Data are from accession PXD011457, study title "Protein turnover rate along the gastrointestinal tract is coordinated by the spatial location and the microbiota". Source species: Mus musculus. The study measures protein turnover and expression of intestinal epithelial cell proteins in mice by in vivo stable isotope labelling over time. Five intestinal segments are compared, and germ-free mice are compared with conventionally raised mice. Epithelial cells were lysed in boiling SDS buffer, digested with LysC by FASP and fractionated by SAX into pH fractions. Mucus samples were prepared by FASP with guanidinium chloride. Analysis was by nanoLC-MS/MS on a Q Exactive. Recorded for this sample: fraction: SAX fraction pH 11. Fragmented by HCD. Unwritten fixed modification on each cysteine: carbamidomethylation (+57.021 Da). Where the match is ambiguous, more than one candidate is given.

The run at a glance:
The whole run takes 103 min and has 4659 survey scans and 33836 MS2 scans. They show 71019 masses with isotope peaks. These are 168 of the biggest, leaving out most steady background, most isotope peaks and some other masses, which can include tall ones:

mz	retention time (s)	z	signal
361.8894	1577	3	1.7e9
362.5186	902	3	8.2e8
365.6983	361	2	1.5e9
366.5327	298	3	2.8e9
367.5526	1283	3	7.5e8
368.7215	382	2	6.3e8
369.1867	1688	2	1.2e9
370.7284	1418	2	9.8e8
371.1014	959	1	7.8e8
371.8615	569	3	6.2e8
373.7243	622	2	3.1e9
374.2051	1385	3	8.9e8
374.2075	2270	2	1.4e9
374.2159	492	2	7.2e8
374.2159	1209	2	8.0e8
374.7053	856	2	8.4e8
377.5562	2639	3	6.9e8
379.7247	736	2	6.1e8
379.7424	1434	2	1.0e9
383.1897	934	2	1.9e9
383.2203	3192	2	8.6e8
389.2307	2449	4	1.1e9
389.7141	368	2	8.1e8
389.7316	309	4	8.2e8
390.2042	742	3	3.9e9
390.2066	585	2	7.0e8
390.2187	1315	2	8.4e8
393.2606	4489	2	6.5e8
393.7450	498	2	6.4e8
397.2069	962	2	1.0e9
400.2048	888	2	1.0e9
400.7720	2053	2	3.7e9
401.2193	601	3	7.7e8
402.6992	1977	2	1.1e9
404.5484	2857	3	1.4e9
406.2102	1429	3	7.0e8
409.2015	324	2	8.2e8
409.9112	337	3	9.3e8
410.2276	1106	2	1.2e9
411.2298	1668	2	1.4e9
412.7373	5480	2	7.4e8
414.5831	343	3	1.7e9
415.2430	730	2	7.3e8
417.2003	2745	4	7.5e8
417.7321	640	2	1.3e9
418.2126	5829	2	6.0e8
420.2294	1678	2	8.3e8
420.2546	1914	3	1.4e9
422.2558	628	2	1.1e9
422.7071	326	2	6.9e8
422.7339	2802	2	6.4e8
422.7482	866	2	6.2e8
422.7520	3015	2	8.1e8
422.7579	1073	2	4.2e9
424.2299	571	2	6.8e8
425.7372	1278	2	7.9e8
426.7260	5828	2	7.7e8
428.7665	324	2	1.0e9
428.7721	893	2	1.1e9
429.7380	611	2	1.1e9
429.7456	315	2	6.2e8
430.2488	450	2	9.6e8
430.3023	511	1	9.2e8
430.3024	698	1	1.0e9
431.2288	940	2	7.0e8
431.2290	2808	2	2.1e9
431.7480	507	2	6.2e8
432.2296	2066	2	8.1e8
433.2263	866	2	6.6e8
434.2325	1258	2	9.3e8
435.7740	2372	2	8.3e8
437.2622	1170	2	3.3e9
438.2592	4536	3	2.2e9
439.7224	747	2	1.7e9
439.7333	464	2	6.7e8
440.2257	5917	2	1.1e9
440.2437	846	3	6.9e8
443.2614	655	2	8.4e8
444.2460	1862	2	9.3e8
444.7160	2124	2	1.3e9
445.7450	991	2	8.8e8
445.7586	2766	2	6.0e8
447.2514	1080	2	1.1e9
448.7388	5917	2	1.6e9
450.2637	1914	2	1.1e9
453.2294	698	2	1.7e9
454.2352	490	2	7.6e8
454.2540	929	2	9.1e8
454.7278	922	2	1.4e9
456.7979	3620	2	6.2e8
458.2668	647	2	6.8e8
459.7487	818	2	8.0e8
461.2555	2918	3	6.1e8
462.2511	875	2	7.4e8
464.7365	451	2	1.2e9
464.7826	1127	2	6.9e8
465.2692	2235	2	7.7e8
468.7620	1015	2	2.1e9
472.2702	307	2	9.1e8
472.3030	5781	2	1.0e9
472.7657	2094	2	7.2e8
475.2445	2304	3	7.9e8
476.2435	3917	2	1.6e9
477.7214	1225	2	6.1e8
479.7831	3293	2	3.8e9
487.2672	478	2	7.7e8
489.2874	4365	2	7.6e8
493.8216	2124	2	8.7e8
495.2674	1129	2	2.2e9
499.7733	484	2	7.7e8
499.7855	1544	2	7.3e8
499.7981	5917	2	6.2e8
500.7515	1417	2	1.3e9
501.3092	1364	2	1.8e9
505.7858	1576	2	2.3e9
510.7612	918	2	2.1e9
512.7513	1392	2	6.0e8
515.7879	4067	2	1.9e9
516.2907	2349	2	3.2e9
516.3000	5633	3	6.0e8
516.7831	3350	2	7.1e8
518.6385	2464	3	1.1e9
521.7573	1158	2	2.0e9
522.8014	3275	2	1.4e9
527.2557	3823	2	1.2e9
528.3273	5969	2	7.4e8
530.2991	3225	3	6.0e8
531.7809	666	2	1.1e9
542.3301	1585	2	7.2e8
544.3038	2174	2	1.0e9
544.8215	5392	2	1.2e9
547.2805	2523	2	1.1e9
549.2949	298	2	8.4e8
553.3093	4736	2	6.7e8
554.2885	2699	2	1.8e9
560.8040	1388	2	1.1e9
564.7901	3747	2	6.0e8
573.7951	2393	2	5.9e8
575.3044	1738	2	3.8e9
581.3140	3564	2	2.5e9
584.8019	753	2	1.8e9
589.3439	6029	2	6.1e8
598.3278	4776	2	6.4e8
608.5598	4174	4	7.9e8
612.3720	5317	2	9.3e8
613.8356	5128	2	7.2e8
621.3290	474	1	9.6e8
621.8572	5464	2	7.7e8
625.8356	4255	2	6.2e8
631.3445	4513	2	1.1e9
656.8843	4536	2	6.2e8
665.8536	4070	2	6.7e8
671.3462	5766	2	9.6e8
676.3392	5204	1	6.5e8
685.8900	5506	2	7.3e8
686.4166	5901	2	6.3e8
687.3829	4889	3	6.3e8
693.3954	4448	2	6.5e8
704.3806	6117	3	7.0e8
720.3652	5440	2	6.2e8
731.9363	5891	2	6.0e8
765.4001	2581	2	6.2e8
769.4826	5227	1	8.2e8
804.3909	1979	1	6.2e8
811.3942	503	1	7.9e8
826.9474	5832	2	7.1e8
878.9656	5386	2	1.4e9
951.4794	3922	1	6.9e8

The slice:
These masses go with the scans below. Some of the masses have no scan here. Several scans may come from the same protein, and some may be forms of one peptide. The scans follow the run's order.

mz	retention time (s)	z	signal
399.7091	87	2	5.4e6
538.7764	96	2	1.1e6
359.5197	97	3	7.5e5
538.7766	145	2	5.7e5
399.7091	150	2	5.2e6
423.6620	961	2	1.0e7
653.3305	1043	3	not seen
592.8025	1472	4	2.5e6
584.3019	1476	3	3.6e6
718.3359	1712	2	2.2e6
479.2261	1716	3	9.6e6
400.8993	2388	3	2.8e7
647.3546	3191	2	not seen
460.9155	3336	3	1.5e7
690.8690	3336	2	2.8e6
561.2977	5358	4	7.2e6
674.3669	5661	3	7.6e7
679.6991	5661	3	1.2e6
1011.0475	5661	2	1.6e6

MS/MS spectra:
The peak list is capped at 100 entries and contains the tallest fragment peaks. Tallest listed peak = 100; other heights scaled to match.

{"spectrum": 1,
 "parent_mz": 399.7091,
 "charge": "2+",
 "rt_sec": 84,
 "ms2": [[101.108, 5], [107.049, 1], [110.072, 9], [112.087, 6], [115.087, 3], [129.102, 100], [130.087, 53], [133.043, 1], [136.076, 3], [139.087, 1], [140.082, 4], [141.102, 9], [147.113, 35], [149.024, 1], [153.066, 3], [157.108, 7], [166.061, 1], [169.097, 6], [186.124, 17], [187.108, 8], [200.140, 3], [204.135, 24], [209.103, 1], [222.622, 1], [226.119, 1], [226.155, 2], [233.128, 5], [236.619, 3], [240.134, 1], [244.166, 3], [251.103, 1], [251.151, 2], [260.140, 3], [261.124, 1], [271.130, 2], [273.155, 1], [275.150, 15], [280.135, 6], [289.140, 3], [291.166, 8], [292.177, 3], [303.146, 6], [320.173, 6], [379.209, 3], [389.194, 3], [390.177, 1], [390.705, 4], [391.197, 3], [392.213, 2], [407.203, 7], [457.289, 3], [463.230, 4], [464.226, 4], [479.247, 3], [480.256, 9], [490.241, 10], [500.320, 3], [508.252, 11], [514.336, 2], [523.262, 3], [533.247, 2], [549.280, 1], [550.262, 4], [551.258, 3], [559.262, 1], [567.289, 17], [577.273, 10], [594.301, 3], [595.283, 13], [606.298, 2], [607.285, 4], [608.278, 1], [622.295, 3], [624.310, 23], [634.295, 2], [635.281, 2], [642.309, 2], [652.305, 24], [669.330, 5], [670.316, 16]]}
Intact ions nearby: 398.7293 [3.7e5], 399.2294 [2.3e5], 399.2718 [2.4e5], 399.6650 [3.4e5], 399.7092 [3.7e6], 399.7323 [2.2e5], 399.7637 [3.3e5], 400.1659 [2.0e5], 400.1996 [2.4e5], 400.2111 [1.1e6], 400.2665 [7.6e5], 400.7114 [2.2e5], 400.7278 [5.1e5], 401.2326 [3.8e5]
Assignment: RYSTSGK (0.99)
Protein: Sorcin (Sri, Q6P069)
Peak labels: 129.102: y1-H2O | 130.087: y1-NH3 | 147.113: y1 | 204.135: y2 | 652.305: b6 | 624.310: a6 | 186.124: y2-H2O | 567.289: a5 | 595.283: b5 | 508.252: b4 | 577.273: b5-H2O | 490.241: b4-H2O | 480.256: a4 | 187.108: y2-NH3 | 291.166: y3 | 407.203: b3 | 303.146: b2-NH3 | 112.087: Imm-R-NH3 | 320.173: b2 | 101.108: Imm-K | 390.705: p-H2O(2+) | 391.197: p-NH3(2+) | 389.194: b3-H2O | 479.247: y5 | 136.076: Imm-Y | 292.177: a2 | 289.140: b5-H2O(2+) | 379.209: a3 | 634.295: b6-H2O | 635.281: b6-NH3 | 392.213: y4 | 642.309: y6 | 273.155: y3-H2O | 390.177: b3-NH3 | 251.103: int(YS)

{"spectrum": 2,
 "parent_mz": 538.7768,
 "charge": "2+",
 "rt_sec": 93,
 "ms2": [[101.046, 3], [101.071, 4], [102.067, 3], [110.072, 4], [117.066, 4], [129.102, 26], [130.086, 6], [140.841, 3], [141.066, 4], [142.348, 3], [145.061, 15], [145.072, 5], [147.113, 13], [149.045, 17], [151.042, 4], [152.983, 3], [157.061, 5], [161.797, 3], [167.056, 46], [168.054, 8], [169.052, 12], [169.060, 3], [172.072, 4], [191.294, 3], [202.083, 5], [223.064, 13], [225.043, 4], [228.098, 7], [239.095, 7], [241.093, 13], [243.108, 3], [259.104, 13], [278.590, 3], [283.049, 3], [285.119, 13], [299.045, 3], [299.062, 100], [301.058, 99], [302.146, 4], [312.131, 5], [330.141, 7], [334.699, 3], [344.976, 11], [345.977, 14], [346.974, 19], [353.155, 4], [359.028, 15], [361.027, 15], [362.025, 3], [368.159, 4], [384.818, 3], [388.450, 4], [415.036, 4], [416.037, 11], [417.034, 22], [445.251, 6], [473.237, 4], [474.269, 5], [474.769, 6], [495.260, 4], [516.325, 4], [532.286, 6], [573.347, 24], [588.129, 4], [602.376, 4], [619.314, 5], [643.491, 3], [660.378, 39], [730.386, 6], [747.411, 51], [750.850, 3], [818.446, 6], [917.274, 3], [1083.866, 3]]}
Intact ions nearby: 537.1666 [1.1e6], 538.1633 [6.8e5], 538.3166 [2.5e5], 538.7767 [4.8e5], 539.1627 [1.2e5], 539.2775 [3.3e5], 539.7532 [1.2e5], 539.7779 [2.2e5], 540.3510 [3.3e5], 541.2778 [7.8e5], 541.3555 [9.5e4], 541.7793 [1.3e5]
Assignment: SGGGASSGGGRVK (0.99)
Protein: Transcriptional repressor protein YY1 (Yy1, Q00899)
Peak labels: 747.411: y8 | 660.378: y7 | 129.102: y1-H2O | 573.347: y6 | 145.061: b2 | 241.093: b4-H2O | 259.104: b4 | 147.113: y1 | 330.141: b5 | 730.386: y8-NH3 | 130.086: y1-NH3 | 818.446: y9 | 312.131: b5-H2O | 202.083: b3 | 495.260: y12(2+) | 117.066: a2 | 172.072: int(GGG) | 302.146: a5 | 516.325: y5 | 243.108: int(GGGA)

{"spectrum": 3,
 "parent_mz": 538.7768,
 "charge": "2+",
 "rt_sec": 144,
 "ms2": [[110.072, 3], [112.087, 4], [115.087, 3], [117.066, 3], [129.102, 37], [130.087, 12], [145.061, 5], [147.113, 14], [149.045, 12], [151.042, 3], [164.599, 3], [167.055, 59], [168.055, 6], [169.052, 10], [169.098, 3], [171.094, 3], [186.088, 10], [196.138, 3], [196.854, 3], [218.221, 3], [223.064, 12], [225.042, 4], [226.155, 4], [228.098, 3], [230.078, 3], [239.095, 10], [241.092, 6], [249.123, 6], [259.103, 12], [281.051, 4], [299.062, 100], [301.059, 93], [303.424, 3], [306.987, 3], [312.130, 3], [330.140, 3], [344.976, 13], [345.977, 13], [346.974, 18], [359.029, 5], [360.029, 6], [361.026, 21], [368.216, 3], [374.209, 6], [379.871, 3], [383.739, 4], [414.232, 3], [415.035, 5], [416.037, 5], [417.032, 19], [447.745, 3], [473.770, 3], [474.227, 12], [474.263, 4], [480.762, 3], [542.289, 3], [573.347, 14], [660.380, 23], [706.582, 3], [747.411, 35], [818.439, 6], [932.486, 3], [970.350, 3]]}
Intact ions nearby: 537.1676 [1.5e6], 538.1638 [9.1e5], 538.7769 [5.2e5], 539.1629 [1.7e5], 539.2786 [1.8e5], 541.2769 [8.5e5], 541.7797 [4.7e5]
The same precursor as scan 2. The peaks in common include scan 2's b2, b4, b5, y1, y6, y7, y8 and y9.
Assignment: SGGGASSGGGRVK (0.99)
Protein: Transcriptional repressor protein YY1 (Yy1, Q00899)
Peak labels: 129.102: y1-H2O | 747.411: y8 | 660.380: y7 | 573.347: y6 | 147.113: y1 | 130.087: y1-NH3 | 259.103: b4 | 186.088: int(GGA) | 374.209: y8(2+) | 241.092: b4-H2O | 818.439: y9 | 145.061: b2 | 112.087: Imm-R-NH3 | 932.486: y11 | 330.140: b5 | 117.066: a2 | 312.130: b5-H2O

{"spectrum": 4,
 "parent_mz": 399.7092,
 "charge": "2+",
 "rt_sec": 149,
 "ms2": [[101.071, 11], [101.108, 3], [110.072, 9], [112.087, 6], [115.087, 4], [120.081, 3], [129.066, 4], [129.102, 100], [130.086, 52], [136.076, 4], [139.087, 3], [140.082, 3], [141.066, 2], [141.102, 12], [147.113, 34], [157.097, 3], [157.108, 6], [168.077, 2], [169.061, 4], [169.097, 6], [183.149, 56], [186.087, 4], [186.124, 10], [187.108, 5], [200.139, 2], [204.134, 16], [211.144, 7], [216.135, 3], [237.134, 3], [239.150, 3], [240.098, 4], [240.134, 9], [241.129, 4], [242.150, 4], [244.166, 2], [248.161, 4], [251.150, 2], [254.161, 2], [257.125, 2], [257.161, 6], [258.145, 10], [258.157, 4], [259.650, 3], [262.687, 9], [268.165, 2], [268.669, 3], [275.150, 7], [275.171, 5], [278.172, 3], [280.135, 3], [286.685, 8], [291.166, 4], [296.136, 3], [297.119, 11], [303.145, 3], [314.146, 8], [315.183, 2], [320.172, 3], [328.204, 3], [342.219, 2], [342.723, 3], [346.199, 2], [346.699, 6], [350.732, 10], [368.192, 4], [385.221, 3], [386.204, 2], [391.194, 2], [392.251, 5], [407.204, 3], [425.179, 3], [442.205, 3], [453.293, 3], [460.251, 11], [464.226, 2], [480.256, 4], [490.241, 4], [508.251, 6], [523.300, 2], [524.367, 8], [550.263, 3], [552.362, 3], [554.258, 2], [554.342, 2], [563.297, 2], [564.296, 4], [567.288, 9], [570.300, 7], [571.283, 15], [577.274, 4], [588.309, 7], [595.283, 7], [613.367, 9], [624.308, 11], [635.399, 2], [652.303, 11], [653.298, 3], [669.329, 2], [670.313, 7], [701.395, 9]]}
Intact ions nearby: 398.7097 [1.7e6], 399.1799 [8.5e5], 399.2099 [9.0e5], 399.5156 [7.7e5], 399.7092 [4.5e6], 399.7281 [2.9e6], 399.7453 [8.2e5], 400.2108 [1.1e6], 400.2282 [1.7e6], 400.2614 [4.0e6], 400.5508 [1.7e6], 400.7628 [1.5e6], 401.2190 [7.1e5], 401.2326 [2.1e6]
Same precursor as scan 1. Recurring here: that scan's b2, b3, b4, b5, b6, y1, y2 and y3.
Assignment: RYSTSGK (0.99)
Protein: Sorcin (Sri, Q6P069)
Peak labels: 129.102: y1-H2O | 130.086: y1-NH3 | 147.113: y1 | 204.134: y2 | 652.303: b6 | 624.308: a6 | 186.124: y2-H2O | 567.288: a5 | 595.283: b5 | 112.087: Imm-R-NH3 | 508.251: b4 | 187.108: y2-NH3 | 577.274: b5-H2O | 136.076: Imm-Y | 480.256: a4 | 291.166: y3 | 490.241: b4-H2O | 101.108: Imm-K | 407.204: b3 | 320.172: b2 | 303.145: b2-NH3 | 391.194: p-NH3(2+)

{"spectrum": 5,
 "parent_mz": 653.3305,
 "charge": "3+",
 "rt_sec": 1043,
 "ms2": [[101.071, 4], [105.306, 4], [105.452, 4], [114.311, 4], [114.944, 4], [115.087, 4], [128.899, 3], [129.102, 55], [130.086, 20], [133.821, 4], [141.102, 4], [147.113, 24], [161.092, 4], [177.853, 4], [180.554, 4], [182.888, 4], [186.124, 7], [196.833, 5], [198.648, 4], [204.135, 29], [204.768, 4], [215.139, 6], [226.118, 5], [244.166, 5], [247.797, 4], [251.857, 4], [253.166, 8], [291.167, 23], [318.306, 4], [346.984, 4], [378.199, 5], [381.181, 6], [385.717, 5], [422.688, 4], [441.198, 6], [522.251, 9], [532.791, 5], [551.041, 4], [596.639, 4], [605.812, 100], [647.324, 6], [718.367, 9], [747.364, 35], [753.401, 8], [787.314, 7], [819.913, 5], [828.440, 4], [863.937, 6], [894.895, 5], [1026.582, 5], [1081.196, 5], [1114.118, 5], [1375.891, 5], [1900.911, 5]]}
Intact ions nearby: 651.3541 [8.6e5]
Assignment: IRAGSREPVEDPQSGSSGK isolated at M+1 (0.90)
Protein: Leucine-rich repeat flightless-interacting protein 1 (Lrrfip1, Q3UZ39)
Peak labels: 605.812: b11(2+) | 129.102: y1-H2O | 747.364: y8 | 204.135: y2 | 147.113: y1 | 291.167: y3 | 130.086: y1-NH3 | 718.367: b13(2+) | 522.251: y6 | 753.401: b7-NH3 | 253.166: b2-NH3 | 186.124: y2-H2O | 441.198: int(PVED) | 647.324: p-NH3(3+) | 385.717: b7(2+) | 378.199: y4 | 226.118: int(PQ) | 101.071: Imm-Q

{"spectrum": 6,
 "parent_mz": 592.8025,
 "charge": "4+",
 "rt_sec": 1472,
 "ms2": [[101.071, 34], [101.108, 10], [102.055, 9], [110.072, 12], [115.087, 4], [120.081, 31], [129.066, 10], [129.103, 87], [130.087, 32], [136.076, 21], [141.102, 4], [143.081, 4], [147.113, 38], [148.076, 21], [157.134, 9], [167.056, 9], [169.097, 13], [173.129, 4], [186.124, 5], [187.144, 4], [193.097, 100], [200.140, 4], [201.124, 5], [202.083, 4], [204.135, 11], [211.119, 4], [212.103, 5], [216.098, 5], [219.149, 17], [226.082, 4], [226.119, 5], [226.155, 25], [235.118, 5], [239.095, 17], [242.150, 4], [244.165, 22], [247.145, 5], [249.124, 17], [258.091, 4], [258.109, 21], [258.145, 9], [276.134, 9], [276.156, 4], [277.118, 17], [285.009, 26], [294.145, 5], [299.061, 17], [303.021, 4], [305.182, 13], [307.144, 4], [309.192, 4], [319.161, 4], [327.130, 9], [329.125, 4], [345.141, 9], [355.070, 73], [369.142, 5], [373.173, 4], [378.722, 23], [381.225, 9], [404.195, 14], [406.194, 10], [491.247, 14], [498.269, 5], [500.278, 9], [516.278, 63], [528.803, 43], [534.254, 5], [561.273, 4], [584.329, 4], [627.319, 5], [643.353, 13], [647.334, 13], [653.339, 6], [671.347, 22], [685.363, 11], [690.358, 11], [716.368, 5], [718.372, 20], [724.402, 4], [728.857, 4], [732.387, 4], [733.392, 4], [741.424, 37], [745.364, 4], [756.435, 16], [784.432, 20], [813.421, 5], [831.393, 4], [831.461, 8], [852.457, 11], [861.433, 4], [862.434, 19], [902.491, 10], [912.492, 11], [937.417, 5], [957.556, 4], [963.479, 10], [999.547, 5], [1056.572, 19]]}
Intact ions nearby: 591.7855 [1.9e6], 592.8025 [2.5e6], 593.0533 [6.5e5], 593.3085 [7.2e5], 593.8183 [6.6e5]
Assignment: VGQRETLQNSEQEQPKPNTGK (0.90)
Protein: Leucine-rich repeat flightless-interacting protein 1 (Lrrfip1, Q3UZ39)
Peak labels: 129.103: a2 | 516.278: y5 | 147.113: y1 | 741.424: y7 | 101.071: Imm-Q | 130.087: y1-NH3 | 671.347: b6 | 784.432: b7 | 756.435: a7 | 643.353: a6 | 305.182: y3 | 912.492: b8 | 204.135: y2 | 852.457: y8-NH3 | 101.108: Imm-K | 102.055: Imm-E | 345.141: int(SEQ) | 327.130: int(SEQ-H2O) | 653.339: b6-H2O | 186.124: y2-H2O | 498.269: y5-H2O | 724.402: y7-NH3 | 728.857: y13(2+)

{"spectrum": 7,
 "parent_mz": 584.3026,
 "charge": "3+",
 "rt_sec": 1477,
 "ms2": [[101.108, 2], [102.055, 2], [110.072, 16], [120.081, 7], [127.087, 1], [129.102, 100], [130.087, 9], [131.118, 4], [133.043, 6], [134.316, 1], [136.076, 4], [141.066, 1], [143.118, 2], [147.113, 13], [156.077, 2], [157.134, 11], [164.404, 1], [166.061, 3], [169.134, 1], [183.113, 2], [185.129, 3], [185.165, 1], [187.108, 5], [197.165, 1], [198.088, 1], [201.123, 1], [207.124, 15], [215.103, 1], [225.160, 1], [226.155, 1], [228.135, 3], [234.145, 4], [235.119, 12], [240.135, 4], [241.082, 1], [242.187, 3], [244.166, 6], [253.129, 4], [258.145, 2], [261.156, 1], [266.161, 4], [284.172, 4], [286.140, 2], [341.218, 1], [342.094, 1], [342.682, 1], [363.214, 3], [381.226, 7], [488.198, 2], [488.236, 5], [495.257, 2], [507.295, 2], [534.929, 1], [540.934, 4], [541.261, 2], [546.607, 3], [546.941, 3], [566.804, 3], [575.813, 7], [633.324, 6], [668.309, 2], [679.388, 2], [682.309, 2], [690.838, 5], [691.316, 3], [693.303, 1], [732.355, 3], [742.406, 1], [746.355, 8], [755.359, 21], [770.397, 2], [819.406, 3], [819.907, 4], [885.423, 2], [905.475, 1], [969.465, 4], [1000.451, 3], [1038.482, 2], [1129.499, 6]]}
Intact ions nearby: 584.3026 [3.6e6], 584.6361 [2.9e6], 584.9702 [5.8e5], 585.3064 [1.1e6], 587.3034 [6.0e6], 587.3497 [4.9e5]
Assignment: IKEDDAPRTIACPHK (0.99)
Protein: Transcriptional repressor protein YY1 (Yy1, Q00899)
Peak labels: 129.102: y1-H2O | 755.359: y13(2+) | 110.072: Imm-H | 147.113: y1 | 235.119: b4-NH3(2+) | 130.087: y1-NH3 | 746.355: y13-H2O(2+) | 575.813: y10(2+) | 381.226: y3 | 133.043: Imm-C(cam) | 633.324: y11(2+) | 690.838: y12(2+) | 819.907: y14(2+)+i | 284.172: y2 | 266.161: y2-H2O | 363.214: y3-H2O | 546.941: y14(3+)+i | 819.406: y14(2+) | 566.804: y10-H2O(2+) | 242.187: b2 | 546.607: y14(3+) | 541.261: y4 | 102.055: Imm-E | 488.198: int(KEDD) | 101.108: Imm-K | 225.160: b2-NH3

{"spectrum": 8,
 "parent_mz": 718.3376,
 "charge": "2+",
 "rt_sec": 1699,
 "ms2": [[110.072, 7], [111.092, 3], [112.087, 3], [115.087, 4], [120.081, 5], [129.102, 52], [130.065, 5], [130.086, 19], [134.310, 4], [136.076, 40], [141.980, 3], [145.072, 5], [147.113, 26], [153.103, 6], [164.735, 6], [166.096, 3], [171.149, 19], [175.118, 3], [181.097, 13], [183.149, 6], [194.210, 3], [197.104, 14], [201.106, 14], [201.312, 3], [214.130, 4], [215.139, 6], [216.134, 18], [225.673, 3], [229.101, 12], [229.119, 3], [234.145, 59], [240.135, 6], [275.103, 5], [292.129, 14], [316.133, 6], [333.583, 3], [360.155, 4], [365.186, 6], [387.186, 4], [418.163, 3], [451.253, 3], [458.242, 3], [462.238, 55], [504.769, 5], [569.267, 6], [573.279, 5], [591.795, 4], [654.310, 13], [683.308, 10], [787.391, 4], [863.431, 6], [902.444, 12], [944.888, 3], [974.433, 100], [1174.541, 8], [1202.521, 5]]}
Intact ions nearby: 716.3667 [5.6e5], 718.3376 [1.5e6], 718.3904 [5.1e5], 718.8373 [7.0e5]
Assignment: YQNPREADPMSK (0.90)
Protein: Synaptobrevin homolog YKT6 (Ykt6, Q9CQW1)
Peak labels: 974.433: b8 | 234.145: y2 | 462.238: y4 | 129.102: y1-H2O | 136.076: Imm-Y | 147.113: y1 | 130.086: y1-NH3 | 216.134: y2-H2O | 292.129: b2 | 201.106: int(PM-CO) | 229.101: int(PM) | 365.186: y3 | 316.133: int(PMS) | 569.267: int(PREAD) | 275.103: b2-NH3 | 1202.521: b10 | 112.087: Imm-R-NH3

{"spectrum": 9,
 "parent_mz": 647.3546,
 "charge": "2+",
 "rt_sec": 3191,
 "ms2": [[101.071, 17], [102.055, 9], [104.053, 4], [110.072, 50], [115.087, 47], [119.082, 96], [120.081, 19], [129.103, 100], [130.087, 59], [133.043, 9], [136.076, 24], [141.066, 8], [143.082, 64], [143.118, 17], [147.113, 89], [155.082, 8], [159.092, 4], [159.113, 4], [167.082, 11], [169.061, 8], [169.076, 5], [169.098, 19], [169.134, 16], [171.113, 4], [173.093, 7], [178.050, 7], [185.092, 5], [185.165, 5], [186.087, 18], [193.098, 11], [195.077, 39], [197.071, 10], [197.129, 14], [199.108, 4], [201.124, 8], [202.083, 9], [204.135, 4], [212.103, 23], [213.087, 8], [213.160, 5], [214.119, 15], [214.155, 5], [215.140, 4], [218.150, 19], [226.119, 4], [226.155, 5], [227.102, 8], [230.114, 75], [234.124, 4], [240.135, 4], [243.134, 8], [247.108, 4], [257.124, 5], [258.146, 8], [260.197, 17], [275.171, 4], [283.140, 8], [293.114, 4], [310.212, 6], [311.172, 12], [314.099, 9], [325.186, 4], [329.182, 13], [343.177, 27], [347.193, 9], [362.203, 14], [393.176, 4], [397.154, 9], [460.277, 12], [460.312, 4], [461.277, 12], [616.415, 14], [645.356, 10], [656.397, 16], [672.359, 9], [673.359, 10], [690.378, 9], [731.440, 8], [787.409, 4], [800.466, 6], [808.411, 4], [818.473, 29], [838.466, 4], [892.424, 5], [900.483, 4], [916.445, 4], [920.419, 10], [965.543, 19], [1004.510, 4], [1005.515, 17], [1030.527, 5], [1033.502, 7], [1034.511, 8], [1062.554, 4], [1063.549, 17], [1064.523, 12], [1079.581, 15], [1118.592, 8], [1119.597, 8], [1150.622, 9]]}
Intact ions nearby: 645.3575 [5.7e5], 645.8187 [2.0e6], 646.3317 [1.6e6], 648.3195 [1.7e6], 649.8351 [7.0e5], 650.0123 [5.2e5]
Assignment: AAANFSDRSLLK isolated at M+1 (0.99)
Protein: CCR4-NOT transcription complex subunit 1 (Cnot1, Q6ZQ08)
Peak labels: 129.103: y1-H2O | 147.113: y1 | 143.082: b2 | 130.087: y1-NH3 | 115.087: a2 | 818.473: y7 | 965.543: y8 | 120.081: Imm-F | 260.197: y2 | 1063.549: y9-NH3+i | 1005.515: a10 | 214.119: b3 | 1079.581: y9 | 616.415: y5 | 920.419: b9 | 1150.622: y10 | 731.440: y6 | 1034.511: b10+i | 1033.502: b10 | 800.466: y7-H2O | 257.124: int(AAN) | 892.424: a9 | 1062.554: y9-NH3 | 460.312: y4

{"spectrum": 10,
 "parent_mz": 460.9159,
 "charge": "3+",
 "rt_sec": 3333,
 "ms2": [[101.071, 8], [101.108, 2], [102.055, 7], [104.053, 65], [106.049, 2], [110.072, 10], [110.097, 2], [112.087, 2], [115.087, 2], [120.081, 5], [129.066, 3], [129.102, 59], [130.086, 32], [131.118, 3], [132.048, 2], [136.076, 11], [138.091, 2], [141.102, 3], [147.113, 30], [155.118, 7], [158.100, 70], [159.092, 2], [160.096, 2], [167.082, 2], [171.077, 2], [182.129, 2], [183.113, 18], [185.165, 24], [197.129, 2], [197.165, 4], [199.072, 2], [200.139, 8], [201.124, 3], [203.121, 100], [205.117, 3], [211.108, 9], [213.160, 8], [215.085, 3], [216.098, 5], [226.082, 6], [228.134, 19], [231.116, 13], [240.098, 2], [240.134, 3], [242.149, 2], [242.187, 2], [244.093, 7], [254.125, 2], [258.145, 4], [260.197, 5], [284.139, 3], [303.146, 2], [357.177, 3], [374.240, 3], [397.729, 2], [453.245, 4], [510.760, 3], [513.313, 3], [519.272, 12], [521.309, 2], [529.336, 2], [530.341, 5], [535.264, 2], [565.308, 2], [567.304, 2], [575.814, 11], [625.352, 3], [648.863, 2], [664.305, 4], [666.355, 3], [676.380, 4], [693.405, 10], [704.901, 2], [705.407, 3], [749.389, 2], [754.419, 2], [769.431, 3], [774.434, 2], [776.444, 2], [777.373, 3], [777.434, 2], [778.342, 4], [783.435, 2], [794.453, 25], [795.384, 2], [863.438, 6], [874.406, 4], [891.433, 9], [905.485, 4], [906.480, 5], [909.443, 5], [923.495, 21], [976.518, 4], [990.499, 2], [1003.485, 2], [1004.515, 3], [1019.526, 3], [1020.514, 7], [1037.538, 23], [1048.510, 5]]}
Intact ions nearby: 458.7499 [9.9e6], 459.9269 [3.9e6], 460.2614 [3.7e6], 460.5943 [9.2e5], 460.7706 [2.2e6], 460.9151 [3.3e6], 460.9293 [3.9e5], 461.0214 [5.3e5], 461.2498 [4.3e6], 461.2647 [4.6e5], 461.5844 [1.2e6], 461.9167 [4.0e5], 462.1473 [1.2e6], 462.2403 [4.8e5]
Assignment: MVLNETYRNIK (0.99)
Protein: CCR4-NOT transcription complex subunit 1 (Cnot1, Q6ZQ08)
Peak labels: 203.121: a2 | 104.053: Imm-M | 129.102: y1-H2O | 130.086: y1-NH3 | 147.113: y1 | 794.453: y6 | 185.165: int(VL-CO) | 1037.538: y8 | 923.495: y7 | 228.134: int(LN) | 231.116: b2 | 519.272: y8(2+) | 136.076: Imm-Y | 575.814: y9(2+) | 693.405: y5 | 200.139: int(LN-CO) | 213.160: int(VL) | 1020.514: y8-NH3 | 244.093: int(NE) | 102.055: Imm-E | 226.082: int(NE-H2O) | 216.098: int(NE-CO) | 260.197: y2 | 530.341: y4 | 906.480: y7-H2O+i | 905.485: y7-H2O | 453.245: y7-H2O(2+) | 676.380: y5-NH3 | 374.240: y3 | 357.177: int(LNE) | 510.760: y8-NH3(2+) | 625.352: y10(2+) | 513.313: y4-NH3 | 1019.526: y8-H2O | 112.087: Imm-R-NH3 | 567.304: y9-NH3(2+) | 776.444: y6-H2O | 535.264: int(TYRN) | 242.187: y2-H2O | 101.108: Imm-K | 397.729: y6(2+)

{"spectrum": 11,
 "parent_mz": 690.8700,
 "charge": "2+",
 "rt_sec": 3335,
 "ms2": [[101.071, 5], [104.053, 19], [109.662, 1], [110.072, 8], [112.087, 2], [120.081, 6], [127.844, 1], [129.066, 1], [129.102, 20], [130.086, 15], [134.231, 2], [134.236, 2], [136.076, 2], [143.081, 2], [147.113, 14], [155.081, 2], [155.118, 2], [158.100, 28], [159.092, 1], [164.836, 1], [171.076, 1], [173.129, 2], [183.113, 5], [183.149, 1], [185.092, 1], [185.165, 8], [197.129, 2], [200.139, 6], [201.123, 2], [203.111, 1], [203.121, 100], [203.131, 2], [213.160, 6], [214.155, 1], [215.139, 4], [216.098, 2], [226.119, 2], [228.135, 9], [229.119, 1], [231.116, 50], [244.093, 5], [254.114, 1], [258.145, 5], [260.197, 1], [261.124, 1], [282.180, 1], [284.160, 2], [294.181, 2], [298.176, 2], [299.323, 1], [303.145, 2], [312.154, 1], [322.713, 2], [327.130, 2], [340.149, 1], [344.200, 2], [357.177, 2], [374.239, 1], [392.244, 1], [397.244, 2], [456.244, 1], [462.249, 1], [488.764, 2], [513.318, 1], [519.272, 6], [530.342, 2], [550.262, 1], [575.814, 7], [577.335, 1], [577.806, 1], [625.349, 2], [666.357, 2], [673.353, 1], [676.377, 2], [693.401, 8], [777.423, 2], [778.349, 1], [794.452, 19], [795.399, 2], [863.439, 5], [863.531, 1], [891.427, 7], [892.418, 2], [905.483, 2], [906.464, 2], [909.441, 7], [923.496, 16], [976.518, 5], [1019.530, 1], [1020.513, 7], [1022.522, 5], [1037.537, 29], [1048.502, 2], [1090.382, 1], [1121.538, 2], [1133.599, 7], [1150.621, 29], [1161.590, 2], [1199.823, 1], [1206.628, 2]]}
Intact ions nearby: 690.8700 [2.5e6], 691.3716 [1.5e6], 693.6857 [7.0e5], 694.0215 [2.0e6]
Same neutral mass as scan 10, at another charge and at about the same time. Recurring here: scan 10's y4, y5, y6, y7, y8, y8(2+), y9(2+) and y10(2+).
Assignment: MVLNETYRNIK (0.99)
Protein: CCR4-NOT transcription complex subunit 1 (Cnot1, Q6ZQ08)
Peak labels: 203.121: a2 | 231.116: b2 | 1037.537: y8 | 1150.621: y9 | 129.102: y1-H2O | 794.452: y6 | 104.053: Imm-M | 923.496: y7 | 130.086: y1-NH3 | 147.113: y1 | 228.135: int(LN) | 693.401: y5 | 185.165: int(VL-CO) | 1133.599: y9-NH3 | 575.814: y9(2+) | 1020.513: y8-NH3 | 519.272: y8(2+) | 200.139: int(LN-CO) | 213.160: int(VL) | 244.093: int(NE) | 905.483: y7-H2O | 136.076: Imm-Y | 357.177: int(LNE) | 1121.538: b9 | 530.342: y4 | 676.377: y5-NH3 | 216.098: int(NE-CO) | 625.349: y10(2+) | 777.423: y6-NH3 | 906.464: y7-NH3 | 344.200: b3 | 112.087: Imm-R-NH3 | 1019.530: y8-H2O | 462.249: y7(2+) | 374.239: y3 | 260.197: y2 | 550.262: int(ETYR) | 513.318: y4-NH3 | 456.244: int(VLNE)

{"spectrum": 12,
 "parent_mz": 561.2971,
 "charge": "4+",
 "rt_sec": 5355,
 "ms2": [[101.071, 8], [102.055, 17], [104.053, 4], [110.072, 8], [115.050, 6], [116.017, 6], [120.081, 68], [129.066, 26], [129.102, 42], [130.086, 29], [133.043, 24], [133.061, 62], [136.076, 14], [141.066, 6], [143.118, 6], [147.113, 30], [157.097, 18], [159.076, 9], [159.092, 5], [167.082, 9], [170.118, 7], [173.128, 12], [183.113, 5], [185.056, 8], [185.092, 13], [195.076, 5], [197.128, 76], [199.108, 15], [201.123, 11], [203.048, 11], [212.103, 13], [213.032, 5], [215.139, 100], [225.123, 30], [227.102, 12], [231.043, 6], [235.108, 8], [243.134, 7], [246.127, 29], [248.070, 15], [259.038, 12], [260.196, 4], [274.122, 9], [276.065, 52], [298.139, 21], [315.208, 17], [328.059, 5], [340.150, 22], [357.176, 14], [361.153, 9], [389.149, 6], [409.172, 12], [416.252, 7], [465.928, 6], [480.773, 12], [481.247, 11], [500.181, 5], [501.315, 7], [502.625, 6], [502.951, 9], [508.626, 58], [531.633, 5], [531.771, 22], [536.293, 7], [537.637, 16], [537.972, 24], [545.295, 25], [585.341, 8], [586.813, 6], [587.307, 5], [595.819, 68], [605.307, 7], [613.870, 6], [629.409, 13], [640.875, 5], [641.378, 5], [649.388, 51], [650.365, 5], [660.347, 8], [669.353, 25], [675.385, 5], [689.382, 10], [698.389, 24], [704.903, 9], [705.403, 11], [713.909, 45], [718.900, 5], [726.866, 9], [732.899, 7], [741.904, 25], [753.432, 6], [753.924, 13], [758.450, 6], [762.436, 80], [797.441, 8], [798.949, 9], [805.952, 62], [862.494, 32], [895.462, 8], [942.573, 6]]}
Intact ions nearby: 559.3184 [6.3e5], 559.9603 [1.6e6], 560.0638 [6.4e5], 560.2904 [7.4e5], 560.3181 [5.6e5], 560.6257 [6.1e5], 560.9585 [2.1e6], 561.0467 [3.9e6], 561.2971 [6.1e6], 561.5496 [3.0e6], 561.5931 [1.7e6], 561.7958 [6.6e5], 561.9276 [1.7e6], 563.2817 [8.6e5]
Assignment: EIDCLSPEAQRLAEARLAAK isolated at M+1 (0.99)
Protein: Leucine-rich repeat flightless-interacting protein 1 (Lrrfip1, Q3UZ39)
Peak labels: 215.139: a2 | 762.436: y14(2+) | 805.952: y15(2+) | 508.626: y14(3+) | 649.388: y12(2+) | 713.909: y13(2+) | 129.102: y1-H2O | 862.494: y16(2+) | 147.113: y1 | 225.123: b2-H2O | 130.086: y1-NH3 | 133.043: Imm-C(cam) | 537.972: y15(3+)+i | 340.150: b3-H2O | 298.139: int(PEA) | 315.208: y6(2+) | 102.055: a1 | 537.637: y15(3+) | 753.924: y14-NH3(2+) | 629.409: y6 | 201.123: y2-NH3 | 705.403: y13-NH3(2+) | 361.153: int(CLS) | 704.903: y13-H2O(2+) | 101.071: Imm-Q | 797.441: y15-NH3(2+) | 243.134: b2 | 389.149: int(IDC) | 753.432: y14-H2O(2+) | 758.450: y7 | 613.870: y11(2+) | 942.573: y9 | 641.378: y12-NH3(2+)+i | 500.181: b4-H2O | 640.875: y12-NH3(2+)

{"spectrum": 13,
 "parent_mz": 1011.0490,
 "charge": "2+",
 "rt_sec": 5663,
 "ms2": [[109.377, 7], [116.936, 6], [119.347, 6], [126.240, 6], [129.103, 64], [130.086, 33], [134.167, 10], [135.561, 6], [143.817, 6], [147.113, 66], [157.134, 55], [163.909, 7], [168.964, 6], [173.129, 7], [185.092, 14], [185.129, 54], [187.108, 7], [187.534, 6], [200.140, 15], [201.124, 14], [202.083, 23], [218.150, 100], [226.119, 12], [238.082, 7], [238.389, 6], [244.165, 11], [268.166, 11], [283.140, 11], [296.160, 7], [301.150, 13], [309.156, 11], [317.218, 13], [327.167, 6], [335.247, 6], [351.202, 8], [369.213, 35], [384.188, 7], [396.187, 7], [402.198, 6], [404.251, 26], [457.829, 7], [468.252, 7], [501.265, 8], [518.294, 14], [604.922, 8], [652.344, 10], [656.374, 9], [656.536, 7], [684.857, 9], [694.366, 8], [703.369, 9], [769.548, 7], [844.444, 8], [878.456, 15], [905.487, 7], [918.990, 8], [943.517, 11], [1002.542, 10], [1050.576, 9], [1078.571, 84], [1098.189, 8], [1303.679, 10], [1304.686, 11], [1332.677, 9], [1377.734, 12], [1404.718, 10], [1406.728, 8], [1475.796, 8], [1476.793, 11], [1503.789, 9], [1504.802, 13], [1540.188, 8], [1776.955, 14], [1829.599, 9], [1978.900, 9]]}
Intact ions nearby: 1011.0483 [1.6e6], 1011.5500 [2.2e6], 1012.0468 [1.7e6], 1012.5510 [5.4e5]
Assignment: ALTTMGFRLSPQTVNSVAK (0.99)
Protein: Sorcin (Sri, Q6P069)
Peak labels: 218.150: y2 | 1078.571: b10 | 147.113: y1 | 129.103: y1-H2O | 157.134: a2 | 185.129: b2 | 369.213: b4-H2O | 130.086: y1-NH3 | 404.251: y4 | 202.083: int(NS) | 200.140: y2-H2O | 878.456: b8 | 518.294: y5 | 201.124: y2-NH3 | 185.092: int(SP) | 317.218: y3 | 301.150: int(VNS) | 1504.802: b14+i | 226.119: int(PQ) | 283.140: int(VNS-H2O) | 1476.793: a14+i | 268.166: b3-H2O | 943.517: y9 | 309.156: int(PQT-H2O) | 1304.686: b12+i | 1404.718: b13 | 1002.542: p-NH3(2+) | 1303.679: b12 | 652.344: b12(2+) | 1050.576: a10 | 1503.789: b14 | 1475.796: a14 | 918.990: y17(2+) | 501.265: y5-NH3 | 187.108: int(SV) | 402.198: int(TVNS) | 327.167: int(PQT)

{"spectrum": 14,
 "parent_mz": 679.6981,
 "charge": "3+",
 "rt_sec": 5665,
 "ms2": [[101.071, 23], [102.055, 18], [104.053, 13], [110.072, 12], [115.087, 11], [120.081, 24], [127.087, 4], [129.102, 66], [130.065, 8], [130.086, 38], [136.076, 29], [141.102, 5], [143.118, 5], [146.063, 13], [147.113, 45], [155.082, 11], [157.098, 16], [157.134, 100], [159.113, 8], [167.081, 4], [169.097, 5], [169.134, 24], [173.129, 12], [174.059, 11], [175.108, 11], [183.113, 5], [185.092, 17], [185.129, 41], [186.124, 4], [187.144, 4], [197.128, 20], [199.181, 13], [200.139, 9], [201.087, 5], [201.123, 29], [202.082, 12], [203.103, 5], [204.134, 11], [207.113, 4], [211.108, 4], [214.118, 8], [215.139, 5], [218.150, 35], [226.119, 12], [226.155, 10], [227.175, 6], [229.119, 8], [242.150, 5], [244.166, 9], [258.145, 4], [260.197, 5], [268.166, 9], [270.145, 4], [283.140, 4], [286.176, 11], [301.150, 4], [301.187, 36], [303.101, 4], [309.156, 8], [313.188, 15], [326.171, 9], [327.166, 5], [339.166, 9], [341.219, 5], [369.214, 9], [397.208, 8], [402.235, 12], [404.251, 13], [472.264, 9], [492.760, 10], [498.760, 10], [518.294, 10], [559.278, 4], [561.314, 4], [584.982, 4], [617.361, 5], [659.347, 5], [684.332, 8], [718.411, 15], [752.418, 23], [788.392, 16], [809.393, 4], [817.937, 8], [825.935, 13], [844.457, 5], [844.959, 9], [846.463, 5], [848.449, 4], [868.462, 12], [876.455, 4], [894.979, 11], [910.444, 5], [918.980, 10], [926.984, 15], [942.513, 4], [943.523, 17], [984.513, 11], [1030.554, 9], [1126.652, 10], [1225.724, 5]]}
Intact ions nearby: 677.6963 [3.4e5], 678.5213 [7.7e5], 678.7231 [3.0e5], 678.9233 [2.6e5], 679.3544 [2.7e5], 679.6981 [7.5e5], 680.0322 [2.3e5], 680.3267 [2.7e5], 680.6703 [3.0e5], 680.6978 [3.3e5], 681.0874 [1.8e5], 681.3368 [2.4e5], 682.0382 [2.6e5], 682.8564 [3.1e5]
Compared with scan 13, the neutral mass is about 15.99 Da heavier. Recurring here: scan 13's b2, y1, y2, y4, y5 and y9. Moved by the same mass, divided by the ion's charge: scan 13's y17(2+) to 926.984.
Assignment: ALTTM(ox)GFRLSPQTVNSVAK (0.99)
Protein: Sorcin (Sri, Q6P069)
Peak labels: 157.134: a2 | 129.102: y1-H2O | 147.113: y1 | 185.129: b2 | 130.086: y1-NH3 | 218.150: y2 | 201.123: y2-NH3 | 120.081: Imm-F | 752.418: y14(2+) | 101.071: Imm-Q | 943.523: y9 | 718.411: y7 | 926.984: y17(2+) | 104.053: Imm-M | 404.251: y4 | 825.935: y15(2+) | 894.979: y17-CH4SO(2+) | 286.176: b3 | 518.294: y5 | 844.959: y16-CH4SO(2+)+i | 472.264: y9(2+) | 1030.554: y10 | 268.166: b3-H2O | 200.139: y2-H2O | 369.214: b4-H2O | 309.156: int(PQT-H2O) | 159.113: y3(2+) | 844.457: y16-CH4SO(2+) | 617.361: y6 | 327.166: int(PQT) | 846.463: y8 | 301.150: int(VNS) | 283.140: int(VNS-H2O) | 258.145: int(SVA) | 876.455: y16(2+)

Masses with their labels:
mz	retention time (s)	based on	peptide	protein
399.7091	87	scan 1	RYSTSGK	Sri
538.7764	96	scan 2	SGGGASSGGGRVK	Yy1
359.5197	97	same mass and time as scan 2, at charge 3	SGGGASSGGGRVK	Yy1
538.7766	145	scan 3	SGGGASSGGGRVK	Yy1
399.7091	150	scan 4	RYSTSGK	Sri
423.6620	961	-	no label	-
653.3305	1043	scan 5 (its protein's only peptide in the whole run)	IRAGSREPVEDPQSGSSGK isolated at M+1	Lrrfip1 (rests on one peptide)
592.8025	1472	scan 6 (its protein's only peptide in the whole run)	VGQRETLQNSEQEQPKPNTGK	Lrrfip1 (rests on one peptide)
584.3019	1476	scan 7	IKEDDAPRTIACPHK	Yy1
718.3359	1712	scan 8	YQNPREADPMSK	Ykt6
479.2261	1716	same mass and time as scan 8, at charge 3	YQNPREADPMSK	Ykt6
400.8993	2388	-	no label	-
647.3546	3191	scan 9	AAANFSDRSLLK isolated at M+1	Cnot1
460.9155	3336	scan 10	MVLNETYRNIK	Cnot1
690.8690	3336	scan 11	MVLNETYRNIK	Cnot1
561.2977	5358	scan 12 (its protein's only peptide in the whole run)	EIDCLSPEAQRLAEARLAAK isolated at M+1	Lrrfip1 (rests on one peptide)
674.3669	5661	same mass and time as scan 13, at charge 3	ALTTMGFRLSPQTVNSVAK	Sri
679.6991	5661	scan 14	ALTTM(ox)GFRLSPQTVNSVAK	Sri
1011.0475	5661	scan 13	ALTTMGFRLSPQTVNSVAK	Sri

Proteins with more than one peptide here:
- Scans 1, 4, 13 and 14: 2 peptides of Sorcin (Sri, Q6P069). These scans cover residues 128-153 of its 198 residues.
- Scans 2, 3 and 7: 2 peptides of Transcriptional repressor protein YY1 (Yy1, Q00899). These scans cover residues 161-173 and 287-301 of its 414 residues.
- Scans 5, 6 and 12: 3 peptides of Leucine-rich repeat flightless-interacting protein 1 (Lrrfip1, Q3UZ39). These scans cover residues 11-30, 256-276 and 610-628 of its 729 residues.
- Scans 9, 10 and 11: 2 peptides of CCR4-NOT transcription complex subunit 1 (Cnot1, Q6ZQ08). These scans cover residues 1163-1173 and 1181-1192 of its 2375 residues.